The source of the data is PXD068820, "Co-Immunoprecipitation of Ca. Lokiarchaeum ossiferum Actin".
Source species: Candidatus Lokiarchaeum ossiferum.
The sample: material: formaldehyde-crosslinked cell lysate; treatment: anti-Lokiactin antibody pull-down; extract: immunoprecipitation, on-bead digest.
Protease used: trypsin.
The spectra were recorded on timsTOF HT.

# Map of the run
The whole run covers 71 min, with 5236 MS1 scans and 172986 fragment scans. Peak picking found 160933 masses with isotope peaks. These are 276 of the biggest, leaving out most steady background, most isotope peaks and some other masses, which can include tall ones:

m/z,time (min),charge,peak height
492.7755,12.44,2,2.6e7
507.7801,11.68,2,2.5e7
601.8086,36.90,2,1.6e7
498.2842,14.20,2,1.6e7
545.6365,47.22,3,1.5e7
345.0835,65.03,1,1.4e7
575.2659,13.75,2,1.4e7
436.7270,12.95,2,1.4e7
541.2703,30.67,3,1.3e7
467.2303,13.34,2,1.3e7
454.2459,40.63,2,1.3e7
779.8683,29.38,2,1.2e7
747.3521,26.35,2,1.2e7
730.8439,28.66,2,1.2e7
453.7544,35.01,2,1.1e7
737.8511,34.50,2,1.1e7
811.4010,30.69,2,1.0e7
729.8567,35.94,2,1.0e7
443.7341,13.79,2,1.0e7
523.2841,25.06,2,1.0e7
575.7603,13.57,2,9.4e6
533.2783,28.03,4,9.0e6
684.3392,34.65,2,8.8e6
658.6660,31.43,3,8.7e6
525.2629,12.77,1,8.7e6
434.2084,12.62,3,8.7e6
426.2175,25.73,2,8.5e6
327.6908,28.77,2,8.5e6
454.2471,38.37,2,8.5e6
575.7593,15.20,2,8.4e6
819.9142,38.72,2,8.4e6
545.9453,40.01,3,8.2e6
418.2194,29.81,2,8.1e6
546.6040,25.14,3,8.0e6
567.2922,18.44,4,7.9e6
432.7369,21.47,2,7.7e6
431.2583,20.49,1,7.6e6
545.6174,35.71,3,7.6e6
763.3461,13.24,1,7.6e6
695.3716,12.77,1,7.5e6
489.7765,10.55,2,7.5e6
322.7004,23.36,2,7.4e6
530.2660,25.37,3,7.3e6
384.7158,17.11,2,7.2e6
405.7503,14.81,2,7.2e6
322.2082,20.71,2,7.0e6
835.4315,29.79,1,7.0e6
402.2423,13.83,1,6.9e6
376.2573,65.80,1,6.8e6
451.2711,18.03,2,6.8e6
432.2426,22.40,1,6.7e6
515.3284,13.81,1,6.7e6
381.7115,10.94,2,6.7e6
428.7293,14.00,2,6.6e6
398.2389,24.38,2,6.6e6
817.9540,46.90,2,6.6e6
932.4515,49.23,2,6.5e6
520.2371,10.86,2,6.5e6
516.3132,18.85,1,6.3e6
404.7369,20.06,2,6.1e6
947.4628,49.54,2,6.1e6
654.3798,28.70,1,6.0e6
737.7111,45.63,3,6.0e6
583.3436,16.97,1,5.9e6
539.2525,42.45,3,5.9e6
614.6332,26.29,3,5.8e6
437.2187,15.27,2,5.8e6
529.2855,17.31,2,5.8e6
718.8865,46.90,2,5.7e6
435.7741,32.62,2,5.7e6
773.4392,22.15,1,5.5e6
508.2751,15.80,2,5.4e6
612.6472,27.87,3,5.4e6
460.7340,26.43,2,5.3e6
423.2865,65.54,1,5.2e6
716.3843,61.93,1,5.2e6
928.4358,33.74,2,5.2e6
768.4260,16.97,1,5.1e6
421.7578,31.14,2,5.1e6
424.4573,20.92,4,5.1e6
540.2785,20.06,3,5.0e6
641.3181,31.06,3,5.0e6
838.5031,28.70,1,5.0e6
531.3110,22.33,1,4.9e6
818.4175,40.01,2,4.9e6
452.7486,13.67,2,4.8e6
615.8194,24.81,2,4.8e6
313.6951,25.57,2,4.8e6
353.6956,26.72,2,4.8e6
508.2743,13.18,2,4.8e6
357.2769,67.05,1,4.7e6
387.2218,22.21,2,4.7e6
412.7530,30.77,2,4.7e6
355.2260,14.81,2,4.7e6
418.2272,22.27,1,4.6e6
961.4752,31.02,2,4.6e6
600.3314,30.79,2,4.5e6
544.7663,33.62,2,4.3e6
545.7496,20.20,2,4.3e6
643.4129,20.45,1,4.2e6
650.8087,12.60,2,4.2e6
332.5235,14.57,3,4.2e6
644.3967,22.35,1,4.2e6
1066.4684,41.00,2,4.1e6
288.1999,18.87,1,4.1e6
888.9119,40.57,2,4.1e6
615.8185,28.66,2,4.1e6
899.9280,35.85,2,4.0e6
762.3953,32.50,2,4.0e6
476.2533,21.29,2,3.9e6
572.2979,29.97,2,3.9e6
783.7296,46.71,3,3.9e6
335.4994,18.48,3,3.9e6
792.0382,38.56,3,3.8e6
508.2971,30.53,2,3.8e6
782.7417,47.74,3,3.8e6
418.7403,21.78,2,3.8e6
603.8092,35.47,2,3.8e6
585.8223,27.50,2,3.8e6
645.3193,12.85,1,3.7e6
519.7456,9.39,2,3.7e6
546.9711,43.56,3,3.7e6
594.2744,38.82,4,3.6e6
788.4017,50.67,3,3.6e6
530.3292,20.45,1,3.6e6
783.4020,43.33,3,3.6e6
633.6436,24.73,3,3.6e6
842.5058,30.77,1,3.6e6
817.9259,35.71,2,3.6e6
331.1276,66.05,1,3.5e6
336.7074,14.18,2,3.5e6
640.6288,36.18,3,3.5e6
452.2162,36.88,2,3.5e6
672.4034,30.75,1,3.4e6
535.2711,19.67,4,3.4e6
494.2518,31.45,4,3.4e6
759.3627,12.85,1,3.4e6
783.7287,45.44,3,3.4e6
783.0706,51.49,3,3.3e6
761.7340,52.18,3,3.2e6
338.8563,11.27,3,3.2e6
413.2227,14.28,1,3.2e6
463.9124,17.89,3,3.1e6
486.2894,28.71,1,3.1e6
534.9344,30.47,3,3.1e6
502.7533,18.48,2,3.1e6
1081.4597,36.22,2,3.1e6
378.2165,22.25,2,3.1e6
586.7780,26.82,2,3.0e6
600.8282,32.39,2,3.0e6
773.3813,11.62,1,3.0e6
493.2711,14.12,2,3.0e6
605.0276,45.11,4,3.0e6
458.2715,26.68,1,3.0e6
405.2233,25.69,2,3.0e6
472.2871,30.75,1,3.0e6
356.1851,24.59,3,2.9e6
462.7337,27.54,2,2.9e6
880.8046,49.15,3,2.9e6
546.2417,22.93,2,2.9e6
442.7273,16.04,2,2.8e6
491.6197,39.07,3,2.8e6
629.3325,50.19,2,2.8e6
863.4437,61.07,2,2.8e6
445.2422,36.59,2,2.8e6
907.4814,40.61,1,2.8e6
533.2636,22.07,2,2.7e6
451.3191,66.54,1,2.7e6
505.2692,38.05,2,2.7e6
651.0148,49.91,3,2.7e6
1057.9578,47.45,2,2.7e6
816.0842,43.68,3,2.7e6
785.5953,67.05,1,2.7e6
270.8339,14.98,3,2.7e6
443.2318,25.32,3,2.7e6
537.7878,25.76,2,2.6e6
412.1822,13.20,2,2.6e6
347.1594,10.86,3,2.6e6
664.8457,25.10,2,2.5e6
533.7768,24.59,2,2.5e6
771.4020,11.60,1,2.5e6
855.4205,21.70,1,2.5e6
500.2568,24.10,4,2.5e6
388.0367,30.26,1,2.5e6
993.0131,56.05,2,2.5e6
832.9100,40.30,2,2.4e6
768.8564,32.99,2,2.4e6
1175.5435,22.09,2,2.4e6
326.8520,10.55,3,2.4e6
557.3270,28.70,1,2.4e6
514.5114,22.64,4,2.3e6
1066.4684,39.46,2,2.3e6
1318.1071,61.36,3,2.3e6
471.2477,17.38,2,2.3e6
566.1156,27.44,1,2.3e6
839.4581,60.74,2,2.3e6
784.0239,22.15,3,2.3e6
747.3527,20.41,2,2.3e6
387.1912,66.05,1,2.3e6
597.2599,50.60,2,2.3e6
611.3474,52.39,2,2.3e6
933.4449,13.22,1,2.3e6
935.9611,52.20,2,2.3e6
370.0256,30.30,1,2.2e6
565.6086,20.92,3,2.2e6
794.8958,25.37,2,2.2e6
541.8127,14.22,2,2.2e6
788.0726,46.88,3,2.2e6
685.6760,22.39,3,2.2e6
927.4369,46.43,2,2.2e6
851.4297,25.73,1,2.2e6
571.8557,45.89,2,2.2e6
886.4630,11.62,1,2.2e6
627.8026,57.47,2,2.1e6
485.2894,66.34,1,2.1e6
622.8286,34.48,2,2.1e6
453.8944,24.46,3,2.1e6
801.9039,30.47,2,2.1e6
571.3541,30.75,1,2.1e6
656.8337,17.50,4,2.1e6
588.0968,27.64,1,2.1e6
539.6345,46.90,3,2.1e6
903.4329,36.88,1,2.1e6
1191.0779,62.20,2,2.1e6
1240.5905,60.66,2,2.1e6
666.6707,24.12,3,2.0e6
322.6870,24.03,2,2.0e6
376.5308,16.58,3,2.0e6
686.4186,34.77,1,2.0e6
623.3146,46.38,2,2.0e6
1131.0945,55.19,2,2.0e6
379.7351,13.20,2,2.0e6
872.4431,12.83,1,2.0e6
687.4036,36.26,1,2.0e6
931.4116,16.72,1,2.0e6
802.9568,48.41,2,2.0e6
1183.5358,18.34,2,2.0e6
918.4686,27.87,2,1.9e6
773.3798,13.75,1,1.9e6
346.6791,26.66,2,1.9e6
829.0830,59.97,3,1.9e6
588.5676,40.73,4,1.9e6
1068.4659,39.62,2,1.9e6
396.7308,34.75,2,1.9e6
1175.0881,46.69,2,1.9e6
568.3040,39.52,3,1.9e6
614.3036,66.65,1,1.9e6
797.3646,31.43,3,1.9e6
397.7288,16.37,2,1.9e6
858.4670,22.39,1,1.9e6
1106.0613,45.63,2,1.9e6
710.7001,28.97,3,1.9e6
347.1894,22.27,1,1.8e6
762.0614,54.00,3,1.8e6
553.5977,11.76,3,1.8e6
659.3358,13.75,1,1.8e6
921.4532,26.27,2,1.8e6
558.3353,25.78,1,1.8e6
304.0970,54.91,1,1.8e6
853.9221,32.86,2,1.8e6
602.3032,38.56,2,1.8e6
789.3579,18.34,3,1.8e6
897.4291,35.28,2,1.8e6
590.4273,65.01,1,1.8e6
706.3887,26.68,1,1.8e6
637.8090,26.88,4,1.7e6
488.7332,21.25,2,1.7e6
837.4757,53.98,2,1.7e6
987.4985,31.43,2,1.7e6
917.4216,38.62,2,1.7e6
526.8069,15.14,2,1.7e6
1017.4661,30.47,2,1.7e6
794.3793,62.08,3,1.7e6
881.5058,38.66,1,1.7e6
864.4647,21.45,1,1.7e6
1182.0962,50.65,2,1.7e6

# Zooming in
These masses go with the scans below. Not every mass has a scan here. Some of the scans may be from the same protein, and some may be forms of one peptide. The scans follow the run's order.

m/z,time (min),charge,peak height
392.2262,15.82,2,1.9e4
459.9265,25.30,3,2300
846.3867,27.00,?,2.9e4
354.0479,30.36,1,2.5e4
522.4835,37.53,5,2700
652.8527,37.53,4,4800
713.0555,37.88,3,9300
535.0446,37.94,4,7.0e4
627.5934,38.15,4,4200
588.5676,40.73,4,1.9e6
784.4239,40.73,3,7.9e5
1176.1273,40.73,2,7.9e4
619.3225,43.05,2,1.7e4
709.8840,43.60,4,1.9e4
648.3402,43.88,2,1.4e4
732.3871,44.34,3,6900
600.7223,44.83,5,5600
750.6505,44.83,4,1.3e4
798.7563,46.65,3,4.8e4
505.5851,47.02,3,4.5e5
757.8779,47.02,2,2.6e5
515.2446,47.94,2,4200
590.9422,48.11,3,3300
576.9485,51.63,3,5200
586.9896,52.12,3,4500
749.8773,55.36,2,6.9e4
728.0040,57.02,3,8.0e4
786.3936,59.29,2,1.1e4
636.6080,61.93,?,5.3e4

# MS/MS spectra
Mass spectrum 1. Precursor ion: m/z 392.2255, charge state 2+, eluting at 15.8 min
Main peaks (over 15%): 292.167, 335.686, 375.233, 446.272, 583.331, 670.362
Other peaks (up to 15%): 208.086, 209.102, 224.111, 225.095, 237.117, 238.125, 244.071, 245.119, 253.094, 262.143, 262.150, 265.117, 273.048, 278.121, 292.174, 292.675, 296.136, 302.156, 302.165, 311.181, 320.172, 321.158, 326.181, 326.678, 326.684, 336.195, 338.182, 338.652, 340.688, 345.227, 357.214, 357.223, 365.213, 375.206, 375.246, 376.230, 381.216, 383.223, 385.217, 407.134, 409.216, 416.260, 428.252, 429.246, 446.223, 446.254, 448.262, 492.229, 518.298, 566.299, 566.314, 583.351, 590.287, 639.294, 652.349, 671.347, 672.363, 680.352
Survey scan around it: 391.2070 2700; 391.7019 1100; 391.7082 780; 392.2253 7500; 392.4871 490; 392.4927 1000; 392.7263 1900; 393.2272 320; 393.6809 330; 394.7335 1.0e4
Assignments:
446.272,y4
670.362,y6
583.331,y5
375.233,y3
335.686,y6^2+
292.167,y5^2+
320.172,b3-H2O
338.182,b3
409.216,b4
326.678,y6-H2O^2+
357.223,y3-H2O
296.136,internal SHA
429.246,y4-NH3
383.223,precursor-H2O^2+
262.150,y2
209.102,internal HA
566.299,y5-NH3
652.349,y6-H2O
Candidate peptides:
* LSHAISR, probability 99%
Source protein: Actin, cytoplasmic 2 (NEF87_003313, A0ABY6HUK8)

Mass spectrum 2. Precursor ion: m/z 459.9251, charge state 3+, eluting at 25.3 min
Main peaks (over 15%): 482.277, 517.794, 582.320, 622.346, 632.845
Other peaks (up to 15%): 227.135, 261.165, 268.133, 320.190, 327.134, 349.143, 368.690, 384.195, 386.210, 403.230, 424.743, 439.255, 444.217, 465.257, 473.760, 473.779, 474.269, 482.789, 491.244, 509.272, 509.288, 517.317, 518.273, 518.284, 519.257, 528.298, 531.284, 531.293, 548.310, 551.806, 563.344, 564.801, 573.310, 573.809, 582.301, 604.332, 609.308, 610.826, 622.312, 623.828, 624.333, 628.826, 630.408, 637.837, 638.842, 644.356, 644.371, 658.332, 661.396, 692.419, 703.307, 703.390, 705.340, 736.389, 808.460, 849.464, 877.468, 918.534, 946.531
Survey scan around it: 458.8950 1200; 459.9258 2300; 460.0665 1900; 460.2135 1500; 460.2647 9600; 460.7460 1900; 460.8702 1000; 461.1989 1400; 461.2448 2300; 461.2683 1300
Assignments:
582.320,y10^2+
517.794,y9^2+
632.845,y11^2+
482.277,y8^2+
622.346,y5-NH3
573.809,y10-NH3^2+
624.333,y11-NH3^2+
946.531,y8-NH3
736.389,y6-NH3
849.464,y7-NH3
623.828,y11-H2O^2+
386.210,y3
509.288,y9-NH3^2+
473.760,y8-NH3^2+
573.310,y10-H2O^2+
320.190,y5^2+
368.690,y6-NH3^2+
465.257,internal NPRP
Candidate peptides:
* LTEAPLNPRPNR, probability 99%
Source protein: Actin, cytoplasmic 2 (NEF87_003313, A0ABY6HUK8)

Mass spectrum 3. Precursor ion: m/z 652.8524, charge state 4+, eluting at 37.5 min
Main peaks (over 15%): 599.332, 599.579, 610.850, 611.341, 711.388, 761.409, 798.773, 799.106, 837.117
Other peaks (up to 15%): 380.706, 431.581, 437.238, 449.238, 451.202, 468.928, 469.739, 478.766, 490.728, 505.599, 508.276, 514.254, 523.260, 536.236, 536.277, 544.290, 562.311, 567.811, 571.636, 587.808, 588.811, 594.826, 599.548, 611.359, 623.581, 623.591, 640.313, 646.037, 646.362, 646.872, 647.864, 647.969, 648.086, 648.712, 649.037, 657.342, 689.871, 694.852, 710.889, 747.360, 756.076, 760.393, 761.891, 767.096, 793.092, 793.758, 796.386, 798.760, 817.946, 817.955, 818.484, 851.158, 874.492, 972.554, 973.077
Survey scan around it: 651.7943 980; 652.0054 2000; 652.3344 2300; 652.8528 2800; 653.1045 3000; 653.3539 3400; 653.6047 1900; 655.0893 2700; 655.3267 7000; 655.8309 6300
Assignments:
799.106,y21^3+ isotope
798.773,y21^3+
761.409,y13^2+
599.332,y21^4+
837.117,y22^3+
599.579,y21^4+ isotope
610.850,y10^2+
646.362,y11^2+
710.889,y12^2+
817.955,y14^2+
544.290,b10^2+
562.311,y9^2+
594.826,b11^2+
648.712,y17^3+
972.554,y17^2+
874.492,y15^2+
694.852,b13^2+
Candidate peptides:
* VDPSEHPVLLTEAPLNPRPNREK, probability 90%
Source protein: Actin, cytoplasmic 2 (NEF87_003313, A0ABY6HUK8)

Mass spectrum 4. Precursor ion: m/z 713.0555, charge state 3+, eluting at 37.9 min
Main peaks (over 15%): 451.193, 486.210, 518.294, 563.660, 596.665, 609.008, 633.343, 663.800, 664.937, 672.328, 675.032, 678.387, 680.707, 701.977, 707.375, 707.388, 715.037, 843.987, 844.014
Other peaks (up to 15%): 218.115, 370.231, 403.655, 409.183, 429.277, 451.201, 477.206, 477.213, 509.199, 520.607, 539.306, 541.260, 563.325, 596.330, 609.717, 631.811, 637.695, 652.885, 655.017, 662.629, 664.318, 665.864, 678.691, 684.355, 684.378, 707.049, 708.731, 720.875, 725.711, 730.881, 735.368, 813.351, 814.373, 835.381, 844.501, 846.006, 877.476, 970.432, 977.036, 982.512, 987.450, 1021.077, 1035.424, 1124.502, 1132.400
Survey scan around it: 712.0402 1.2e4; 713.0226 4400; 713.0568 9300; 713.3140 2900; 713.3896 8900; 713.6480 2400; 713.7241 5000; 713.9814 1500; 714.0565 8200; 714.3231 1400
Assignments:
843.987,y15^2+
707.375,precursor-NH3^3+
707.388,precursor-H2O^3+ isotope
451.193,b4
680.707,y18^3+
977.036,y17^2+
707.049,precursor-H2O^3+
Candidate peptides:
* PSEHPVLLTEAPLNPRPNR, probability 60%
Source protein: Actin, cytoplasmic 2 (NEF87_003313, A0ABY6HUK8), if the peptide is right

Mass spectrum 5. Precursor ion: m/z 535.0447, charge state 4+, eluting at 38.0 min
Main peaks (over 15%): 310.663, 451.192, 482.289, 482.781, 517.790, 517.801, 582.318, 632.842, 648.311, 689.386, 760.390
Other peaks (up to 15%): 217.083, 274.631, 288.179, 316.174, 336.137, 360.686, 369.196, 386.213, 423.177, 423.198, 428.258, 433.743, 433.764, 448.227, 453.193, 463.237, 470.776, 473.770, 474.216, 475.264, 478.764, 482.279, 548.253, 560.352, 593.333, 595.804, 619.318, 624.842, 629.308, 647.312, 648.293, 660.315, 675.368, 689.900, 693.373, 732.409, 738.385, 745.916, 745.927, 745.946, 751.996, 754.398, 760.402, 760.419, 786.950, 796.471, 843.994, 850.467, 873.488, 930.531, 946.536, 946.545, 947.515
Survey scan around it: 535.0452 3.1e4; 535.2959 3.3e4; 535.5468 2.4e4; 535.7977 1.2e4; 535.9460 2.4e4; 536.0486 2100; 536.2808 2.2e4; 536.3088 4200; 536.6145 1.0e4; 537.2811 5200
Compared with scan 2, this peptide measures about 759.40 Da heavier. Recurring here: scan 2's y3, y8^2+, y9^2+, y10^2+ and y11^2+.
Assignments:
632.842,y11^2+
689.386,y12^2+
582.318,y10^2+
517.801,y9^2+
451.192,b4
482.279,y8^2+
647.312,b6
619.318,a6
732.409,a7
386.213,y3
760.402,b7
745.927,y13^2+
946.536,y8-NH3
478.764,b9-H2O^2+
786.950,y14-NH3^2+
548.253,b5
217.083,internal SE
433.743,y7^2+
843.994,y15^2+
423.198,a4
274.631,b5^2+
629.308,b6-H2O
873.488,b8
473.770,y8-NH3^2+
Candidate peptides:
* PSEHPVLLTEAPLNPRPNR, probability 99%
Source protein: Actin, cytoplasmic 2 (NEF87_003313, A0ABY6HUK8)

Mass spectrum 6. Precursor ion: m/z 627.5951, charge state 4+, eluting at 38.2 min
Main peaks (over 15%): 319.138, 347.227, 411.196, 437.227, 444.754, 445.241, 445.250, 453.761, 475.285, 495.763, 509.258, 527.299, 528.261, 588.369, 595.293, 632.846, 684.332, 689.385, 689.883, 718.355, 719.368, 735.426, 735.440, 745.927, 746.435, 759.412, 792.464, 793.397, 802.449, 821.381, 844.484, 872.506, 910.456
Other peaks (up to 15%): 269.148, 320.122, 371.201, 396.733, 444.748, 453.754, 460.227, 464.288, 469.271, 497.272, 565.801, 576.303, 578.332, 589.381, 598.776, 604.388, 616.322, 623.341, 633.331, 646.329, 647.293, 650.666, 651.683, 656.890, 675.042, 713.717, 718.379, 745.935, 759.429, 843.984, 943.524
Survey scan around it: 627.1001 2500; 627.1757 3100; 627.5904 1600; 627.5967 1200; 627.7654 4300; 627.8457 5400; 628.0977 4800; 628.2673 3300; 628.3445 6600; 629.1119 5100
Compared with scan 5, the neutral mass is about 370.20 Da heavier. Shared peaks include that scan's y11^2+, y12^2+, y13^2+ and y15^2+. Shifted by that mass: that scan's b4 to 821.381 (b7 here).
Assignments:
689.883,y12^2+ isotope
509.258,b9^2+
632.846,y11^2+
411.196,b7^2+
684.332,b6
689.385,y12^2+
746.435,y13^2+ isotope
745.927,y13^2+
793.397,a7
821.381,b7
843.984,y15^2+
623.341,precursor-NH3^4+
371.201,b3
651.683,y17^3+
565.801,b10^2+
Candidate peptides:
* RVDPSEHPVLLTEAPLNPRPNR, probability 90%
Source protein: Actin, cytoplasmic 2 (NEF87_003313, A0ABY6HUK8)

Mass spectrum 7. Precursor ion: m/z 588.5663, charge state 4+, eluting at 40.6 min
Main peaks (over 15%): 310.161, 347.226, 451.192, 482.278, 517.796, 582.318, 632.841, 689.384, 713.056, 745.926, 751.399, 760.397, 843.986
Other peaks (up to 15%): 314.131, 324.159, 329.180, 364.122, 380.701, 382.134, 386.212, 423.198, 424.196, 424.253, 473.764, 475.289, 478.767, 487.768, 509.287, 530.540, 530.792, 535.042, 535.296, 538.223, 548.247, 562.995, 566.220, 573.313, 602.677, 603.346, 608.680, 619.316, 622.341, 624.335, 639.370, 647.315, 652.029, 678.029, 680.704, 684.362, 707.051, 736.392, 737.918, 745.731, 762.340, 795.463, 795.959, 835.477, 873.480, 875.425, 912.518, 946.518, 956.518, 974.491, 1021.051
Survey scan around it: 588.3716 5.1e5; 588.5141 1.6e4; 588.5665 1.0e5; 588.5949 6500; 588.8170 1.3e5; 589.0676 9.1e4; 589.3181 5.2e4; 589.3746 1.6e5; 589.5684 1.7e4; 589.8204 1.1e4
Relative to scan 6, this peptide measures about 156.12 Da lighter. Shared peaks include scan 6's y11^2+, y12^2+, y13^2+ and y15^2+.
Assignments:
713.056,y19^3+
843.986,y15^2+
632.841,y11^2+
517.796,y9^2+
689.384,y12^2+
582.318,y10^2+
745.926,y13^2+
451.192,internal PSEH
482.278,y8^2+
751.399,y20^3+
647.315,internal PSEHPV
608.680,y16^3+
680.704,y18^3+
622.341,y5-NH3
795.959,y14^2+ isotope
946.518,y8-NH3
912.518,y16^2+
535.296,y19^4+ isotope
795.463,y14^2+
548.247,internal PSEHP
624.335,y11-NH3^2+
386.212,y3
473.764,y8-NH3^2+
974.491,b9
573.313,y10-H2O^2+
835.477,y15-NH3^2+
535.042,y19^4+
509.287,y9-NH3^2+
736.392,y6-NH3
562.995,y15^3+
639.370,y5
762.340,b7
Candidate peptides:
* VDPSEHPVLLTEAPLNPRPNR, probability 99%
Source protein: Actin, cytoplasmic 2 (NEF87_003313, A0ABY6HUK8)

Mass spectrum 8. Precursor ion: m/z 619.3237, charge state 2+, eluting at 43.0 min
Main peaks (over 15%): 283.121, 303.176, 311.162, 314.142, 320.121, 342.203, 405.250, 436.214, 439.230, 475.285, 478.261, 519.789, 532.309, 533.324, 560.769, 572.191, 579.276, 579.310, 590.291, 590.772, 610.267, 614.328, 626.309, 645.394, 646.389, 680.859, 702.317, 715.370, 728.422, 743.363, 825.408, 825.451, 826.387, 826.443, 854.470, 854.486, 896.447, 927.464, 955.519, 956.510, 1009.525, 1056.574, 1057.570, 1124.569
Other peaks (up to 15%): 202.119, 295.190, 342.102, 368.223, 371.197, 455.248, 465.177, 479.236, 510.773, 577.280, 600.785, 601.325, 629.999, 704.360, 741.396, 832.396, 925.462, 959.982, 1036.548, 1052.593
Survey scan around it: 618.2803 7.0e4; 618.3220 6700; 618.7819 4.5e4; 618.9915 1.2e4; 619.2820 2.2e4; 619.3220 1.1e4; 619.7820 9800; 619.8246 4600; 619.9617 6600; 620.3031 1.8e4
Assignments:
825.408,y7
896.447,y8
854.470,b8
1009.525,y9
955.519,b9
1124.569,y10
478.261,b9^2+
1057.570,b10 isotope
519.789,b10-H2O^2+
342.203,b3
1056.574,b10
741.396,b7
371.197,b7^2+
Candidate peptides:
* LDLAGRDITTY, probability 99%
Source protein: Actin, cytoplasmic 2 (NEF87_003313, A0ABY6HUK8)

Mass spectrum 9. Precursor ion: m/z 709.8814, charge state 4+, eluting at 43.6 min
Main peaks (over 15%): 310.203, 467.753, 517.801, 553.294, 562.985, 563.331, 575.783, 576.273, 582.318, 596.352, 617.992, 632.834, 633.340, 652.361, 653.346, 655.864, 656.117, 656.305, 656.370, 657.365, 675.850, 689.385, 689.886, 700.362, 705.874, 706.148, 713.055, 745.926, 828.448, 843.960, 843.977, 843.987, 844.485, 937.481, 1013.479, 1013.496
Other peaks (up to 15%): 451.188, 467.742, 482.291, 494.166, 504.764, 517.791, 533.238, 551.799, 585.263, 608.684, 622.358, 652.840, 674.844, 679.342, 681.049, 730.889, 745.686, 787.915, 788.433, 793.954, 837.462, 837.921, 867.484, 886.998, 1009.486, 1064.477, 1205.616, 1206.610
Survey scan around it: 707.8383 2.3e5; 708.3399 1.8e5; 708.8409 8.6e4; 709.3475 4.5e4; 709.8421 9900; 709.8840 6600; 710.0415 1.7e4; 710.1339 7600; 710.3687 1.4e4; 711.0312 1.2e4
Against scan 6, this peptide measures about 329.15 Da heavier. The peaks in common include scan 6's y11^2+, y12^2+, y13^2+ and y15^2+. Moved by the same mass, divided by the ion's charge: that scan's b3 to 700.362 (b6 here), b6 to 1013.496 (b9 here), b7^2+ to 575.783 (b10^2+ here).
Assignments:
656.117,y23^4+ isotope
844.485,y15^2+ isotope
656.370,y23^4+ 2nd isotope
745.926,y13^2+
1013.496,b9
843.987,y15^2+
655.864,y23^4+
575.783,b10^2+
713.055,y19^3+
633.340,y11^2+ isotope
700.362,b6
632.834,y11^2+
689.385,y12^2+
828.448,b15-H2O^2+
562.985,y15^3+
517.801,y9^2+
582.318,y10^2+
937.481,b17^2+
837.462,b15^2+
608.684,y16^3+
Candidate peptides:
* TDLRVDPSEHPVLLTEAPLNPRPNR, probability 90%
Source protein: Actin, cytoplasmic 2 (NEF87_003313, A0ABY6HUK8)

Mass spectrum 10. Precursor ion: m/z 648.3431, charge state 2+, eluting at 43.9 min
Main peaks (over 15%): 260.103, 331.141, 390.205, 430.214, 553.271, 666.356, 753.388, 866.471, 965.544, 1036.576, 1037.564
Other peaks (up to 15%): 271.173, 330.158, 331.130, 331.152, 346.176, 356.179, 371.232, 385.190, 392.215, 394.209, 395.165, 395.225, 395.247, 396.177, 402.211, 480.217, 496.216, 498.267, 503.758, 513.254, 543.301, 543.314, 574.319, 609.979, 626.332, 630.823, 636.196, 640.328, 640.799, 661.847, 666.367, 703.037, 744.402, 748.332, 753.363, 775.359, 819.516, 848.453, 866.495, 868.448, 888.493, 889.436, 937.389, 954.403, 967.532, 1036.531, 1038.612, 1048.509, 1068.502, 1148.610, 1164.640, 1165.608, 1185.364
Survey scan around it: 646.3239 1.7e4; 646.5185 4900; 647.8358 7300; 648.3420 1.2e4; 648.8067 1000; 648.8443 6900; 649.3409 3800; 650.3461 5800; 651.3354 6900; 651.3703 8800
Assignments:
866.471,y8
753.388,y7
1036.576,y10
965.544,y9
553.271,y5
260.103,b2
331.141,b3
430.214,b4
666.356,y6
390.205,y4
1164.640,y11
848.453,y8-H2O
543.301,b5
574.319,y11-NH3^2+
889.436,b8-NH3
Candidate peptides:
* MQAVLSLYASGR, probability 99%
Source protein: Actin, cytoplasmic 2 (NEF87_003313, A0ABY6HUK8)

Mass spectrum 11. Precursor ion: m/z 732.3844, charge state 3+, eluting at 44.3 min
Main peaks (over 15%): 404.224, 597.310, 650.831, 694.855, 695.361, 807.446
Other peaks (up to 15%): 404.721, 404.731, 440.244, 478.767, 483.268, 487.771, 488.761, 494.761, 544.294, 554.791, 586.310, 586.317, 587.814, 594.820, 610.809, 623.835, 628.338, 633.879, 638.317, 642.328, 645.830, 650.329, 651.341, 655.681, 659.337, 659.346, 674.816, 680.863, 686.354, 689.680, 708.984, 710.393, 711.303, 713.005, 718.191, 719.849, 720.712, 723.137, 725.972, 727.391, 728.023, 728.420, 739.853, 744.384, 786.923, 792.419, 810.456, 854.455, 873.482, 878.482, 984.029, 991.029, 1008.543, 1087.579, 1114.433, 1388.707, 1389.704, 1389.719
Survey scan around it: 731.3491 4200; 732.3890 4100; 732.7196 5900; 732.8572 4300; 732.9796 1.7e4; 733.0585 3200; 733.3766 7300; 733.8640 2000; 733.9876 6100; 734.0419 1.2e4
Relative to scan 7, this peptide measures about 156.10 Da lighter. Shifted by that mass, divided by the ion's charge: scan 7's y5 to 483.268 (y4 here), y8^2+ to 404.224 (y7^2+ here), y11^2+ to 554.791 (y10^2+ here).
Assignments:
807.446,y7
695.361,b13^2+ isotope
694.855,b13^2+
404.224,y7^2+
597.310,y5
659.337,b12^2+
483.268,y4
878.482,y8
650.329,b12-H2O^2+
594.820,b11^2+
710.393,y6
544.294,b10^2+
1389.704,b13 isotope
991.029,y18^2+
1389.719,b13 isotope
554.791,y10^2+
1087.579,b10
1388.707,b13
Candidate peptides:
* VDPSEHPVLLTEAPLNPRPN, probability 90%
Source protein: Actin, cytoplasmic 2 (NEF87_003313, A0ABY6HUK8)

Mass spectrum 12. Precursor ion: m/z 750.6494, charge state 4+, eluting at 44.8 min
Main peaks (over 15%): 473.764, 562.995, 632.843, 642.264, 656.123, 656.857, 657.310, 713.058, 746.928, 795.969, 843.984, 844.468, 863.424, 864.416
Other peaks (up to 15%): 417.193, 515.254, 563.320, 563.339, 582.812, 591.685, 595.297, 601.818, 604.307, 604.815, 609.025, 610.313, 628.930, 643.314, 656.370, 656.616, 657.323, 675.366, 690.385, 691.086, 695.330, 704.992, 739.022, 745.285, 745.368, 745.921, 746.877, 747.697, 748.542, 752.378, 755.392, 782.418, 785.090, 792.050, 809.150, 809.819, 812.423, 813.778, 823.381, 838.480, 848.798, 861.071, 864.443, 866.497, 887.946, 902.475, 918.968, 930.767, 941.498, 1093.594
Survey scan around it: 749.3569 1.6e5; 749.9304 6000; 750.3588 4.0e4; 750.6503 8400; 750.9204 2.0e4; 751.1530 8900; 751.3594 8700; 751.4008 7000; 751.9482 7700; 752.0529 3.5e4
Compared with scan 9, the neutral mass is about 163.07 Da heavier. Recurring here: that scan's y11^2+, y13^2+, y15^2+, y15^3+ and y19^3+. Moved by the same mass, divided by the ion's charge: that scan's b6 to 863.424 (b7 here), b10^2+ to 657.310 (b11^2+ here).
Assignments:
863.424,b7
843.984,y15^2+
713.058,y19^3+
657.310,b11^2+
562.995,y15^3+
632.843,y11^2+
473.764,y8-NH3^2+
745.921,y13^2+
515.254,b9-H2O^2+
918.968,b16^2+
866.497,y7
Candidate peptides:
* YTDLRVDPSEHPVLLTEAPLNPRPNR, probability 60%
Source protein: Actin, cytoplasmic 2 (NEF87_003313, A0ABY6HUK8), if the peptide is right

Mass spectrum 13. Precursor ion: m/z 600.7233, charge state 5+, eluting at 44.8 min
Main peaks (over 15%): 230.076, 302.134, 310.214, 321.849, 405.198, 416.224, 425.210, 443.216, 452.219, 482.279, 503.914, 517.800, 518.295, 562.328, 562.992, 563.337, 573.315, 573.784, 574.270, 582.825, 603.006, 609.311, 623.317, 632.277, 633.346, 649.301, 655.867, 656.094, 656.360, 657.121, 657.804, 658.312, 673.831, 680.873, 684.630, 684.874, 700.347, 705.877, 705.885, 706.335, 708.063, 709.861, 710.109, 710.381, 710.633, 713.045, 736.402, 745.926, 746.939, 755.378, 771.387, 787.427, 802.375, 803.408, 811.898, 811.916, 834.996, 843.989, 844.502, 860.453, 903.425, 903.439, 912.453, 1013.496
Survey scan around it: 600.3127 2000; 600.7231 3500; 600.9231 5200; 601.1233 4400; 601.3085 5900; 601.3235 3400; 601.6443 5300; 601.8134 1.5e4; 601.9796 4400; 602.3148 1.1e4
Compared with scan 9, the neutral mass is about 163.08 Da heavier. Recurring here: that scan's y9^2+, y13^2+, y15^2+, y15^3+ and y19^3+.
Assignments:
517.800,y9^2+
745.926,y13^2+
482.279,y8^2+
562.992,y15^3+
755.378,b13^2+
843.989,y15^2+
803.408,b14-NH3^2+
321.849,y8^3+
811.916,b14^2+
834.996,y15-H2O^2+
680.873,y12-NH3^2+
310.214,internal PVL
713.045,y19^3+
503.914,b13^3+
302.134,internal TEA
573.315,y10-H2O^2+
Candidate peptides:
* YTDLRVDPSEHPVLLTEAPLNPRPNR, probability 60%
Source protein: Actin, cytoplasmic 2 (NEF87_003313, A0ABY6HUK8), if the peptide is right

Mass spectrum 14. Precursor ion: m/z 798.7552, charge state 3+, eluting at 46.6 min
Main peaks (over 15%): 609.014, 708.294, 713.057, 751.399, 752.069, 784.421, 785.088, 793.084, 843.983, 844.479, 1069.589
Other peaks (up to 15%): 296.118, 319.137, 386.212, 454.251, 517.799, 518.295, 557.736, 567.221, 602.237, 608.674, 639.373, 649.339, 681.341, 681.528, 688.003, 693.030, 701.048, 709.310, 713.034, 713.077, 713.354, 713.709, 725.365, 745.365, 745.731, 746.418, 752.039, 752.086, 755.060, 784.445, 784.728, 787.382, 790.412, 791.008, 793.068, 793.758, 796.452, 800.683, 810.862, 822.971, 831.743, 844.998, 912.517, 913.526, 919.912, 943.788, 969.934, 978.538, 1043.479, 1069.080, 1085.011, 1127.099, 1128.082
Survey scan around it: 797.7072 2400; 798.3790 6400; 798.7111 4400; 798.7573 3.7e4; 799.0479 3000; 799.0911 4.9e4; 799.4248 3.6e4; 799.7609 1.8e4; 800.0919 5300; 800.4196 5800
Assignments:
713.057,y19^3+
751.399,y20^3+
844.479,y15^2+ isotope
1069.589,y19^2+ isotope
843.983,y15^2+
793.084,precursor-NH3^3+
708.294,b6
517.799,y9^2+
912.517,y16^2+
1069.080,y19^2+
639.373,y5
386.212,y3
Candidate peptides:
* (carb)-VDPSEHPVLLTEAPLNPRPNR, probability 35%
Source protein: Actin, cytoplasmic 2 (NEF87_003313, A0ABY6HUK8), if the peptide is right

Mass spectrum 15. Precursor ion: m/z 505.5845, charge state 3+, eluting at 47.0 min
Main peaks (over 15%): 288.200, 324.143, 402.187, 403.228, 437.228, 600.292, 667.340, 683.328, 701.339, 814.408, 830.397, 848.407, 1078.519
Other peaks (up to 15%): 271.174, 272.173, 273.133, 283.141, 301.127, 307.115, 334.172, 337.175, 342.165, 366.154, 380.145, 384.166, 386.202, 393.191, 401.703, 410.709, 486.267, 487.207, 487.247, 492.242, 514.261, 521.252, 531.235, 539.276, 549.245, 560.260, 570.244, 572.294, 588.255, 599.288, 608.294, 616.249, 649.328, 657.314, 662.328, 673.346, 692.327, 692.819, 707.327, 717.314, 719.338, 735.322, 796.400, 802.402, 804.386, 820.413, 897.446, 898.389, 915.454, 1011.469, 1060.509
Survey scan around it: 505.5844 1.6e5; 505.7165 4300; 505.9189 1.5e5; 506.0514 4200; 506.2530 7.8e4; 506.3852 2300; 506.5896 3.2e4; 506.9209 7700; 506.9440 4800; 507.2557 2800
Assignments:
667.340,y5
288.200,y2
701.339,b5
403.228,y3
437.228,b3
848.407,b6
683.328,b5-H2O
814.408,y6
830.397,b6-H2O
600.292,b4
1078.519,y8
324.143,internal WH
608.294,y9^2+
915.454,y7
487.207,internal WHY
649.328,y5-H2O
588.255,internal WHYT
820.413,a6
301.127,internal HY
692.819,y10-NH3^2+
599.288,y9-H2O^2+
1060.509,y8-H2O
549.245,internal HYTF
673.346,a5
897.446,y7-H2O
273.133,internal HY-CO
486.267,y4-H2O
271.174,y2-NH3
572.294,a4
1011.469,b7
796.400,y6-H2O
386.202,y3-NH3
692.327,y10-H2O^2+
272.173,a2
487.247,y4-NH3
334.172,y5^2+
380.145,internal YTD
342.165,b5-H2O^2+
Candidate peptides:
* IWHYTFYTDLR, probability 99%
Source protein: Actin, cytoplasmic 2 (NEF87_003313, A0ABY6HUK8)

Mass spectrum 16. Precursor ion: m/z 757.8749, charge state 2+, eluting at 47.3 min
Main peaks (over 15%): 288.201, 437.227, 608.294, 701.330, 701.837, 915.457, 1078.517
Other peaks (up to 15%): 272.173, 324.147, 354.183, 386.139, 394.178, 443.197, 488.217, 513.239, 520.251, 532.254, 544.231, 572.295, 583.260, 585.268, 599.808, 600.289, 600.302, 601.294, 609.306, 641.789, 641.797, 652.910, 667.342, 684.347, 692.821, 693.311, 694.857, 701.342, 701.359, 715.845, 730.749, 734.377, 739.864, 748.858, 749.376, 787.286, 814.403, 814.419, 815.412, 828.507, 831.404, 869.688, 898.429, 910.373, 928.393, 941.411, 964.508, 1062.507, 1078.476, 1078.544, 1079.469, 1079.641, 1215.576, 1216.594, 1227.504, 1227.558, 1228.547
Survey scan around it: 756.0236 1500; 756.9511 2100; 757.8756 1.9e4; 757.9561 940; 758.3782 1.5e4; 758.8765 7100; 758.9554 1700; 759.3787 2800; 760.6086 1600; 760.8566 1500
Same neutral mass as scan 15, at another charge and at about the same time. Shared peaks include that scan's b4, b5, y2, y5, y6, y7, y8 and y9^2+.
Assignments:
608.294,y9^2+
1078.517,y8
915.457,y7
437.227,b3
288.201,y2
701.837,y10^2+ isotope
701.330,y10^2+
1215.576,y9
667.342,y5
324.147,internal WH
701.342,b5
692.821,y10-NH3^2+
272.173,a2
1227.558,b9
572.295,a4
814.403,y6
749.376,precursor-NH3^2+
600.289,b4
748.858,precursor-H2O^2+
898.429,y7-NH3
Candidate peptides:
* IWHYTFYTDLR, probability 99%
Source protein: Actin, cytoplasmic 2 (NEF87_003313, A0ABY6HUK8)

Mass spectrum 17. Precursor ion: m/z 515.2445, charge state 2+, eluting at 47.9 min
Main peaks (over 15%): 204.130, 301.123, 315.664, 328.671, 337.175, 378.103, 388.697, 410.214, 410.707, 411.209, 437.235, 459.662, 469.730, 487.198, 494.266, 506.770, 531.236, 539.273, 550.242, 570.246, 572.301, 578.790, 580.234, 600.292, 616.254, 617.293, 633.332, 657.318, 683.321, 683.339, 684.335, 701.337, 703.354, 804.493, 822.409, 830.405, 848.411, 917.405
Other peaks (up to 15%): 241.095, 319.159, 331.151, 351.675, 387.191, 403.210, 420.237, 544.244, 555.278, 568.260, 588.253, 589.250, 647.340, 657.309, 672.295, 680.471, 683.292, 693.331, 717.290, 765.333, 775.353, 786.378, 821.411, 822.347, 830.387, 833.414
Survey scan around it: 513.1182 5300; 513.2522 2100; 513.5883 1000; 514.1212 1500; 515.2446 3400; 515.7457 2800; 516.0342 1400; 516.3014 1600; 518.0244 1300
Relative to scan 15, the neutral mass is about 485.26 Da lighter. The peaks in common include scan 15's b3, b4, b5 and b6.
Assignments:
701.337,b5
437.235,b3
848.411,b6
683.321,b5-H2O
572.301,a4
830.405,b6-H2O
600.292,b4
Candidate peptides:
* IWHYTFY, probability 85%
Source protein: Actin, cytoplasmic 2 (NEF87_003313, A0ABY6HUK8)

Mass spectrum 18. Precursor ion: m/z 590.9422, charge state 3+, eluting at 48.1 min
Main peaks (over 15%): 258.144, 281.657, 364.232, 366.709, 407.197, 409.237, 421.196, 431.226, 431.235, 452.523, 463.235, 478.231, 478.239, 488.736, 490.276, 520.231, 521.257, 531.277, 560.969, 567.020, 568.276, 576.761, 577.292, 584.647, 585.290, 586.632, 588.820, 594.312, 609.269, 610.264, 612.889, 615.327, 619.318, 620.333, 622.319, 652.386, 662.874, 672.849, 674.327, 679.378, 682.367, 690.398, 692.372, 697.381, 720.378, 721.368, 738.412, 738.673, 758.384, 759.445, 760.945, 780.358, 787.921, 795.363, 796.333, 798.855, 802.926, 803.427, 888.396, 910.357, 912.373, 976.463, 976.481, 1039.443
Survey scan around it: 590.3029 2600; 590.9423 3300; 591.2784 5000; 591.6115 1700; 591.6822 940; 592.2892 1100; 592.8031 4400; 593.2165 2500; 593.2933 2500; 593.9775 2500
Assignments:
619.318,b6
488.736,b9^2+
609.269,y5
407.197,y3
478.231,y4
1039.443,y8
976.481,b9
258.144,y2-H2O
576.761,y9^2+
795.363,y6
431.226,b8^2+
366.709,b7^2+
463.235,b4
Candidate peptides:
* PVEHGVIEDWMAMEK, probability 99%
Source protein: Actin, cytoplasmic 2 (NEF87_003313, A0ABY6HUK8)

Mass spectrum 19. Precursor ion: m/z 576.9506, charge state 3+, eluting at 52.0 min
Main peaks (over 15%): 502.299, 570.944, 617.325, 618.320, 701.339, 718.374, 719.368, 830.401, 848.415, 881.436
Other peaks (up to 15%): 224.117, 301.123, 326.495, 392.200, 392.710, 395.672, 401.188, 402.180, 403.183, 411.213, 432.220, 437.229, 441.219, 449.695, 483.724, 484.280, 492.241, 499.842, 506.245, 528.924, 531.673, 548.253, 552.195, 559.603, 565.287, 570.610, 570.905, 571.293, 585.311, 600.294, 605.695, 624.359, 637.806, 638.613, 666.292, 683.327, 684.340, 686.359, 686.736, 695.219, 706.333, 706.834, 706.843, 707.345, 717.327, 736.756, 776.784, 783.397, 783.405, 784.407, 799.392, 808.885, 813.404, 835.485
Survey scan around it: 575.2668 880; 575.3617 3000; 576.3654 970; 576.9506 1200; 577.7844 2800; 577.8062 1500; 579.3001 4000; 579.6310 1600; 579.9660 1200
Compared with scan 16, the neutral mass is about 214.09 Da heavier. Recurring here: that scan's b3, b4 and b5. Moved by the same mass: that scan's y2 to 502.299 (y4 here), y5 to 881.436 (y7 here).
Assignments:
718.374,y6
617.325,y5
502.299,y4
848.415,b6
881.436,y7
830.401,b6-H2O
701.339,b5
570.944,precursor-H2O^3+
437.229,b3
706.834,y11-NH3^2+
706.333,y11-H2O^2+
600.294,b4
506.245,b7^2+
402.180,internal HYT
637.806,y10-H2O^2+
683.327,b5-H2O
441.219,y7^2+
432.220,y7-H2O^2+
565.287,y9^2+
Candidate peptides:
* IWHYTFYTDLRVD, probability 99%
Source protein: Actin, cytoplasmic 2 (NEF87_003313, A0ABY6HUK8)

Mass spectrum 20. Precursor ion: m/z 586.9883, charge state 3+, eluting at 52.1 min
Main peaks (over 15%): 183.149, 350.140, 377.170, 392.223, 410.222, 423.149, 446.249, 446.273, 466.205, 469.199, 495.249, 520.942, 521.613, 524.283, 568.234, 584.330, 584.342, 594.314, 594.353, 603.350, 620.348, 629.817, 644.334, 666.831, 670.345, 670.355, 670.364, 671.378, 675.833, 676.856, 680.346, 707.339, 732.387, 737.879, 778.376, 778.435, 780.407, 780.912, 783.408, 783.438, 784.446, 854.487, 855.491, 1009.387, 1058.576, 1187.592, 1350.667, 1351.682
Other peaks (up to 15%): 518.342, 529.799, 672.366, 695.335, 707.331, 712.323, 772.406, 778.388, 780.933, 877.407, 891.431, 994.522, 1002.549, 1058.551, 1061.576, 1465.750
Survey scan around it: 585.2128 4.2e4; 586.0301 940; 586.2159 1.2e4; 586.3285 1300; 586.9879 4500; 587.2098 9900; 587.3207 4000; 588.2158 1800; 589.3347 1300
Assignments:
780.912,y14^2+
520.942,y14^3+
446.273,y4
1058.576,y10
670.364,y6
732.387,y13^2+
707.339,internal PIYEGF
594.314,y11^2+
392.223,y7^2+
854.487,y8
772.406,y14-NH3^2+
Candidate peptides:
* VVPIYEGFALSHAISR, probability 99%
Source protein: Actin, cytoplasmic 2 (NEF87_003313, A0ABY6HUK8)

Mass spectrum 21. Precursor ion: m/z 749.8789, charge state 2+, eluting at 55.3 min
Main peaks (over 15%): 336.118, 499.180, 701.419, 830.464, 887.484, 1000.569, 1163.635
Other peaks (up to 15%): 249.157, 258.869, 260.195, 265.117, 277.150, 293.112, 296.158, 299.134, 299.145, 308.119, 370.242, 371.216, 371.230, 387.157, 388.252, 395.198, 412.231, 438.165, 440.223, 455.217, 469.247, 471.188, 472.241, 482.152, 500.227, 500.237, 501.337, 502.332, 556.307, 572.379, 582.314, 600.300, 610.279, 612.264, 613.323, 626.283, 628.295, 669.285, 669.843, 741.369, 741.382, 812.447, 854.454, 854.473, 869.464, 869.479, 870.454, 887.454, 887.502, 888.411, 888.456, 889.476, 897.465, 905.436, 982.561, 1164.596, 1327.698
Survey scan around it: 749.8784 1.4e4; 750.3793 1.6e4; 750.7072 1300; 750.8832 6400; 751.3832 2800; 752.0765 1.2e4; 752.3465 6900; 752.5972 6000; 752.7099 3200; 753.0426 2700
Assignments:
887.484,y8
336.118,b2
1000.569,y9
499.180,b3
830.464,y7
701.419,y6
1163.635,y10
388.252,y3
612.264,b4
501.337,y4
572.379,y5
308.119,a2
371.230,y3-NH3
471.188,a3
812.447,y7-H2O
869.479,y8-H2O
741.369,precursor-NH3^2+
669.285,b5
370.242,y3-H2O
982.561,y9-H2O
582.314,y10^2+
260.195,y2
870.454,y8-NH3
Candidate peptides:
* (carb)-EYYIGEEALQLK, probability 90%
Source protein: Actin, cytoplasmic 2 (NEF87_003313, A0ABY6HUK8)

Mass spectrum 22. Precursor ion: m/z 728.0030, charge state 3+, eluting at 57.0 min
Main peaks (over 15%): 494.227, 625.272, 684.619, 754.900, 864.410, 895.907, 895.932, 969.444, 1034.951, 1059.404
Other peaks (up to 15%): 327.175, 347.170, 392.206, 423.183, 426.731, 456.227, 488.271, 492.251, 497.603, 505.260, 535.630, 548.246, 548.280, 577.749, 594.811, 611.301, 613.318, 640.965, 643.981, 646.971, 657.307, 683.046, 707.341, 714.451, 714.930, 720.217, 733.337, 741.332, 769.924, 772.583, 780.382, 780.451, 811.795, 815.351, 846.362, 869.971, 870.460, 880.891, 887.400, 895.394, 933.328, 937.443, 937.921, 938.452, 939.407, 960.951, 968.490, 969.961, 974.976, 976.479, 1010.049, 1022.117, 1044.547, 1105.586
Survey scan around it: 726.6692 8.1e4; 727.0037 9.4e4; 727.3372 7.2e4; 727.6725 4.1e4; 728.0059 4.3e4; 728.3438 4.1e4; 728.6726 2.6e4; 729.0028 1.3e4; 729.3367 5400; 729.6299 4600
Assignments:
969.444,y16^2+
895.907,y15^2+
625.272,y5
1034.951,y17^2+
1059.404,y8
494.227,y4
392.206,b3
577.749,y9-H2O^2+
423.183,y3
937.443,y16-CH4SO^2+
1105.586,b10-H2O
456.227,b8^2+
815.351,y6
733.337,y12^2+
887.400,y15-NH3^2+
Candidate peptides:
* LMFPVEHGVIEDW(kyn)MAM(ox)EK, probability 90%
Source protein: Actin, cytoplasmic 2 (NEF87_003313, A0ABY6HUK8)

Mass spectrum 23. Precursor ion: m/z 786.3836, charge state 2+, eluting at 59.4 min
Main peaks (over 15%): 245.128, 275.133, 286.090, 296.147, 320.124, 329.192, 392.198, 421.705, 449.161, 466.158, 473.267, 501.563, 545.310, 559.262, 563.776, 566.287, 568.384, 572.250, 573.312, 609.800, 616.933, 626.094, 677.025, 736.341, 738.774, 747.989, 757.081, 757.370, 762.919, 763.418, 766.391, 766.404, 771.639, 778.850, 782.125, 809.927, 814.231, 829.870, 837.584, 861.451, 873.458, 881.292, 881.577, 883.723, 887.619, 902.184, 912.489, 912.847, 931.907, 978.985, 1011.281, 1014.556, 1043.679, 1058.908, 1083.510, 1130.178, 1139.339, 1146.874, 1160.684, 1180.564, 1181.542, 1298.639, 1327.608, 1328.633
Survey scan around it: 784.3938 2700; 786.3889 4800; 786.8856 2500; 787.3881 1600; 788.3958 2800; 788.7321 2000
Assignments:
320.124,y2
245.128,b2
1083.510,y9
1180.564,y10
1327.608,y11
392.198,b3
449.161,y3
Candidate peptides:
* LMFPVEHGVIEDW, probability 30%
Source protein: Actin, cytoplasmic 2 (NEF87_003313, A0ABY6HUK8), if the peptide is right

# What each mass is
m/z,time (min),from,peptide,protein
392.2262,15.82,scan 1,LSHAISR,"Actin, cytoplasmic 2 (A0ABY6HUK8)"
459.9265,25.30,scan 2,LTEAPLNPRPNR,"Actin, cytoplasmic 2 (A0ABY6HUK8)"
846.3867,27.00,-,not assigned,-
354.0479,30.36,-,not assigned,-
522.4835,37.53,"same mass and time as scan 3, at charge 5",VDPSEHPVLLTEAPLNPRPNREK,"Actin, cytoplasmic 2 (A0ABY6HUK8)"
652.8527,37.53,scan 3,VDPSEHPVLLTEAPLNPRPNREK,"Actin, cytoplasmic 2 (A0ABY6HUK8)"
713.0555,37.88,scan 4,PSEHPVLLTEAPLNPRPNR (uncertain),"Actin, cytoplasmic 2 (A0ABY6HUK8), if the peptide is right"
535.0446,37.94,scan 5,PSEHPVLLTEAPLNPRPNR,"Actin, cytoplasmic 2 (A0ABY6HUK8)"
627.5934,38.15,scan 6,RVDPSEHPVLLTEAPLNPRPNR,"Actin, cytoplasmic 2 (A0ABY6HUK8)"
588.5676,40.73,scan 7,VDPSEHPVLLTEAPLNPRPNR,"Actin, cytoplasmic 2 (A0ABY6HUK8)"
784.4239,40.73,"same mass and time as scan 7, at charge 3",VDPSEHPVLLTEAPLNPRPNR,"Actin, cytoplasmic 2 (A0ABY6HUK8)"
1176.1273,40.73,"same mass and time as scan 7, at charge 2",VDPSEHPVLLTEAPLNPRPNR,"Actin, cytoplasmic 2 (A0ABY6HUK8)"
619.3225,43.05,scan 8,LDLAGRDITTY,"Actin, cytoplasmic 2 (A0ABY6HUK8)"
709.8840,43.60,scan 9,TDLRVDPSEHPVLLTEAPLNPRPNR,"Actin, cytoplasmic 2 (A0ABY6HUK8)"
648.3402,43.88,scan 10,MQAVLSLYASGR,"Actin, cytoplasmic 2 (A0ABY6HUK8)"
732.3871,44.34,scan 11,VDPSEHPVLLTEAPLNPRPN,"Actin, cytoplasmic 2 (A0ABY6HUK8)"
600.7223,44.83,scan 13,YTDLRVDPSEHPVLLTEAPLNPRPNR (uncertain),"Actin, cytoplasmic 2 (A0ABY6HUK8), if the peptide is right"
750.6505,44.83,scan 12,YTDLRVDPSEHPVLLTEAPLNPRPNR (uncertain),"Actin, cytoplasmic 2 (A0ABY6HUK8), if the peptide is right"
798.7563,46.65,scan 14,(carb)-VDPSEHPVLLTEAPLNPRPNR (only a guess),"Actin, cytoplasmic 2 (A0ABY6HUK8), if the peptide is right"
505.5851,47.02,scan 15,IWHYTFYTDLR,"Actin, cytoplasmic 2 (A0ABY6HUK8)"
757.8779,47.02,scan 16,IWHYTFYTDLR,"Actin, cytoplasmic 2 (A0ABY6HUK8)"
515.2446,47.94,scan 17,IWHYTFY,"Actin, cytoplasmic 2 (A0ABY6HUK8)"
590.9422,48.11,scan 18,PVEHGVIEDWMAMEK,"Actin, cytoplasmic 2 (A0ABY6HUK8)"
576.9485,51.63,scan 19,IWHYTFYTDLRVD,"Actin, cytoplasmic 2 (A0ABY6HUK8)"
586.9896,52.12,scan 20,VVPIYEGFALSHAISR,"Actin, cytoplasmic 2 (A0ABY6HUK8)"
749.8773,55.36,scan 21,(carb)-EYYIGEEALQLK,"Actin, cytoplasmic 2 (A0ABY6HUK8)"
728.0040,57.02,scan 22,LMFPVEHGVIEDW(kyn)MAM(ox)EK,"Actin, cytoplasmic 2 (A0ABY6HUK8)"
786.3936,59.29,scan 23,LMFPVEHGVIEDW (only a guess),"Actin, cytoplasmic 2 (A0ABY6HUK8), if the peptide is right"
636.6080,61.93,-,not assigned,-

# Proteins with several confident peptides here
- Scans 1, 2, 3, 5, 6, 7, 8, 9, 10, 11, 15, 16, 17, 18, 19, 20, 21 and 22: 17 peptides of Actin, cytoplasmic 2 (NEF87_003313, A0ABY6HUK8). These scans cover residues 54-65, 70-121, 139-150 and 165-191 of its 377 residues. Scans 4, 12, 13, 14 and 23 may belong here too.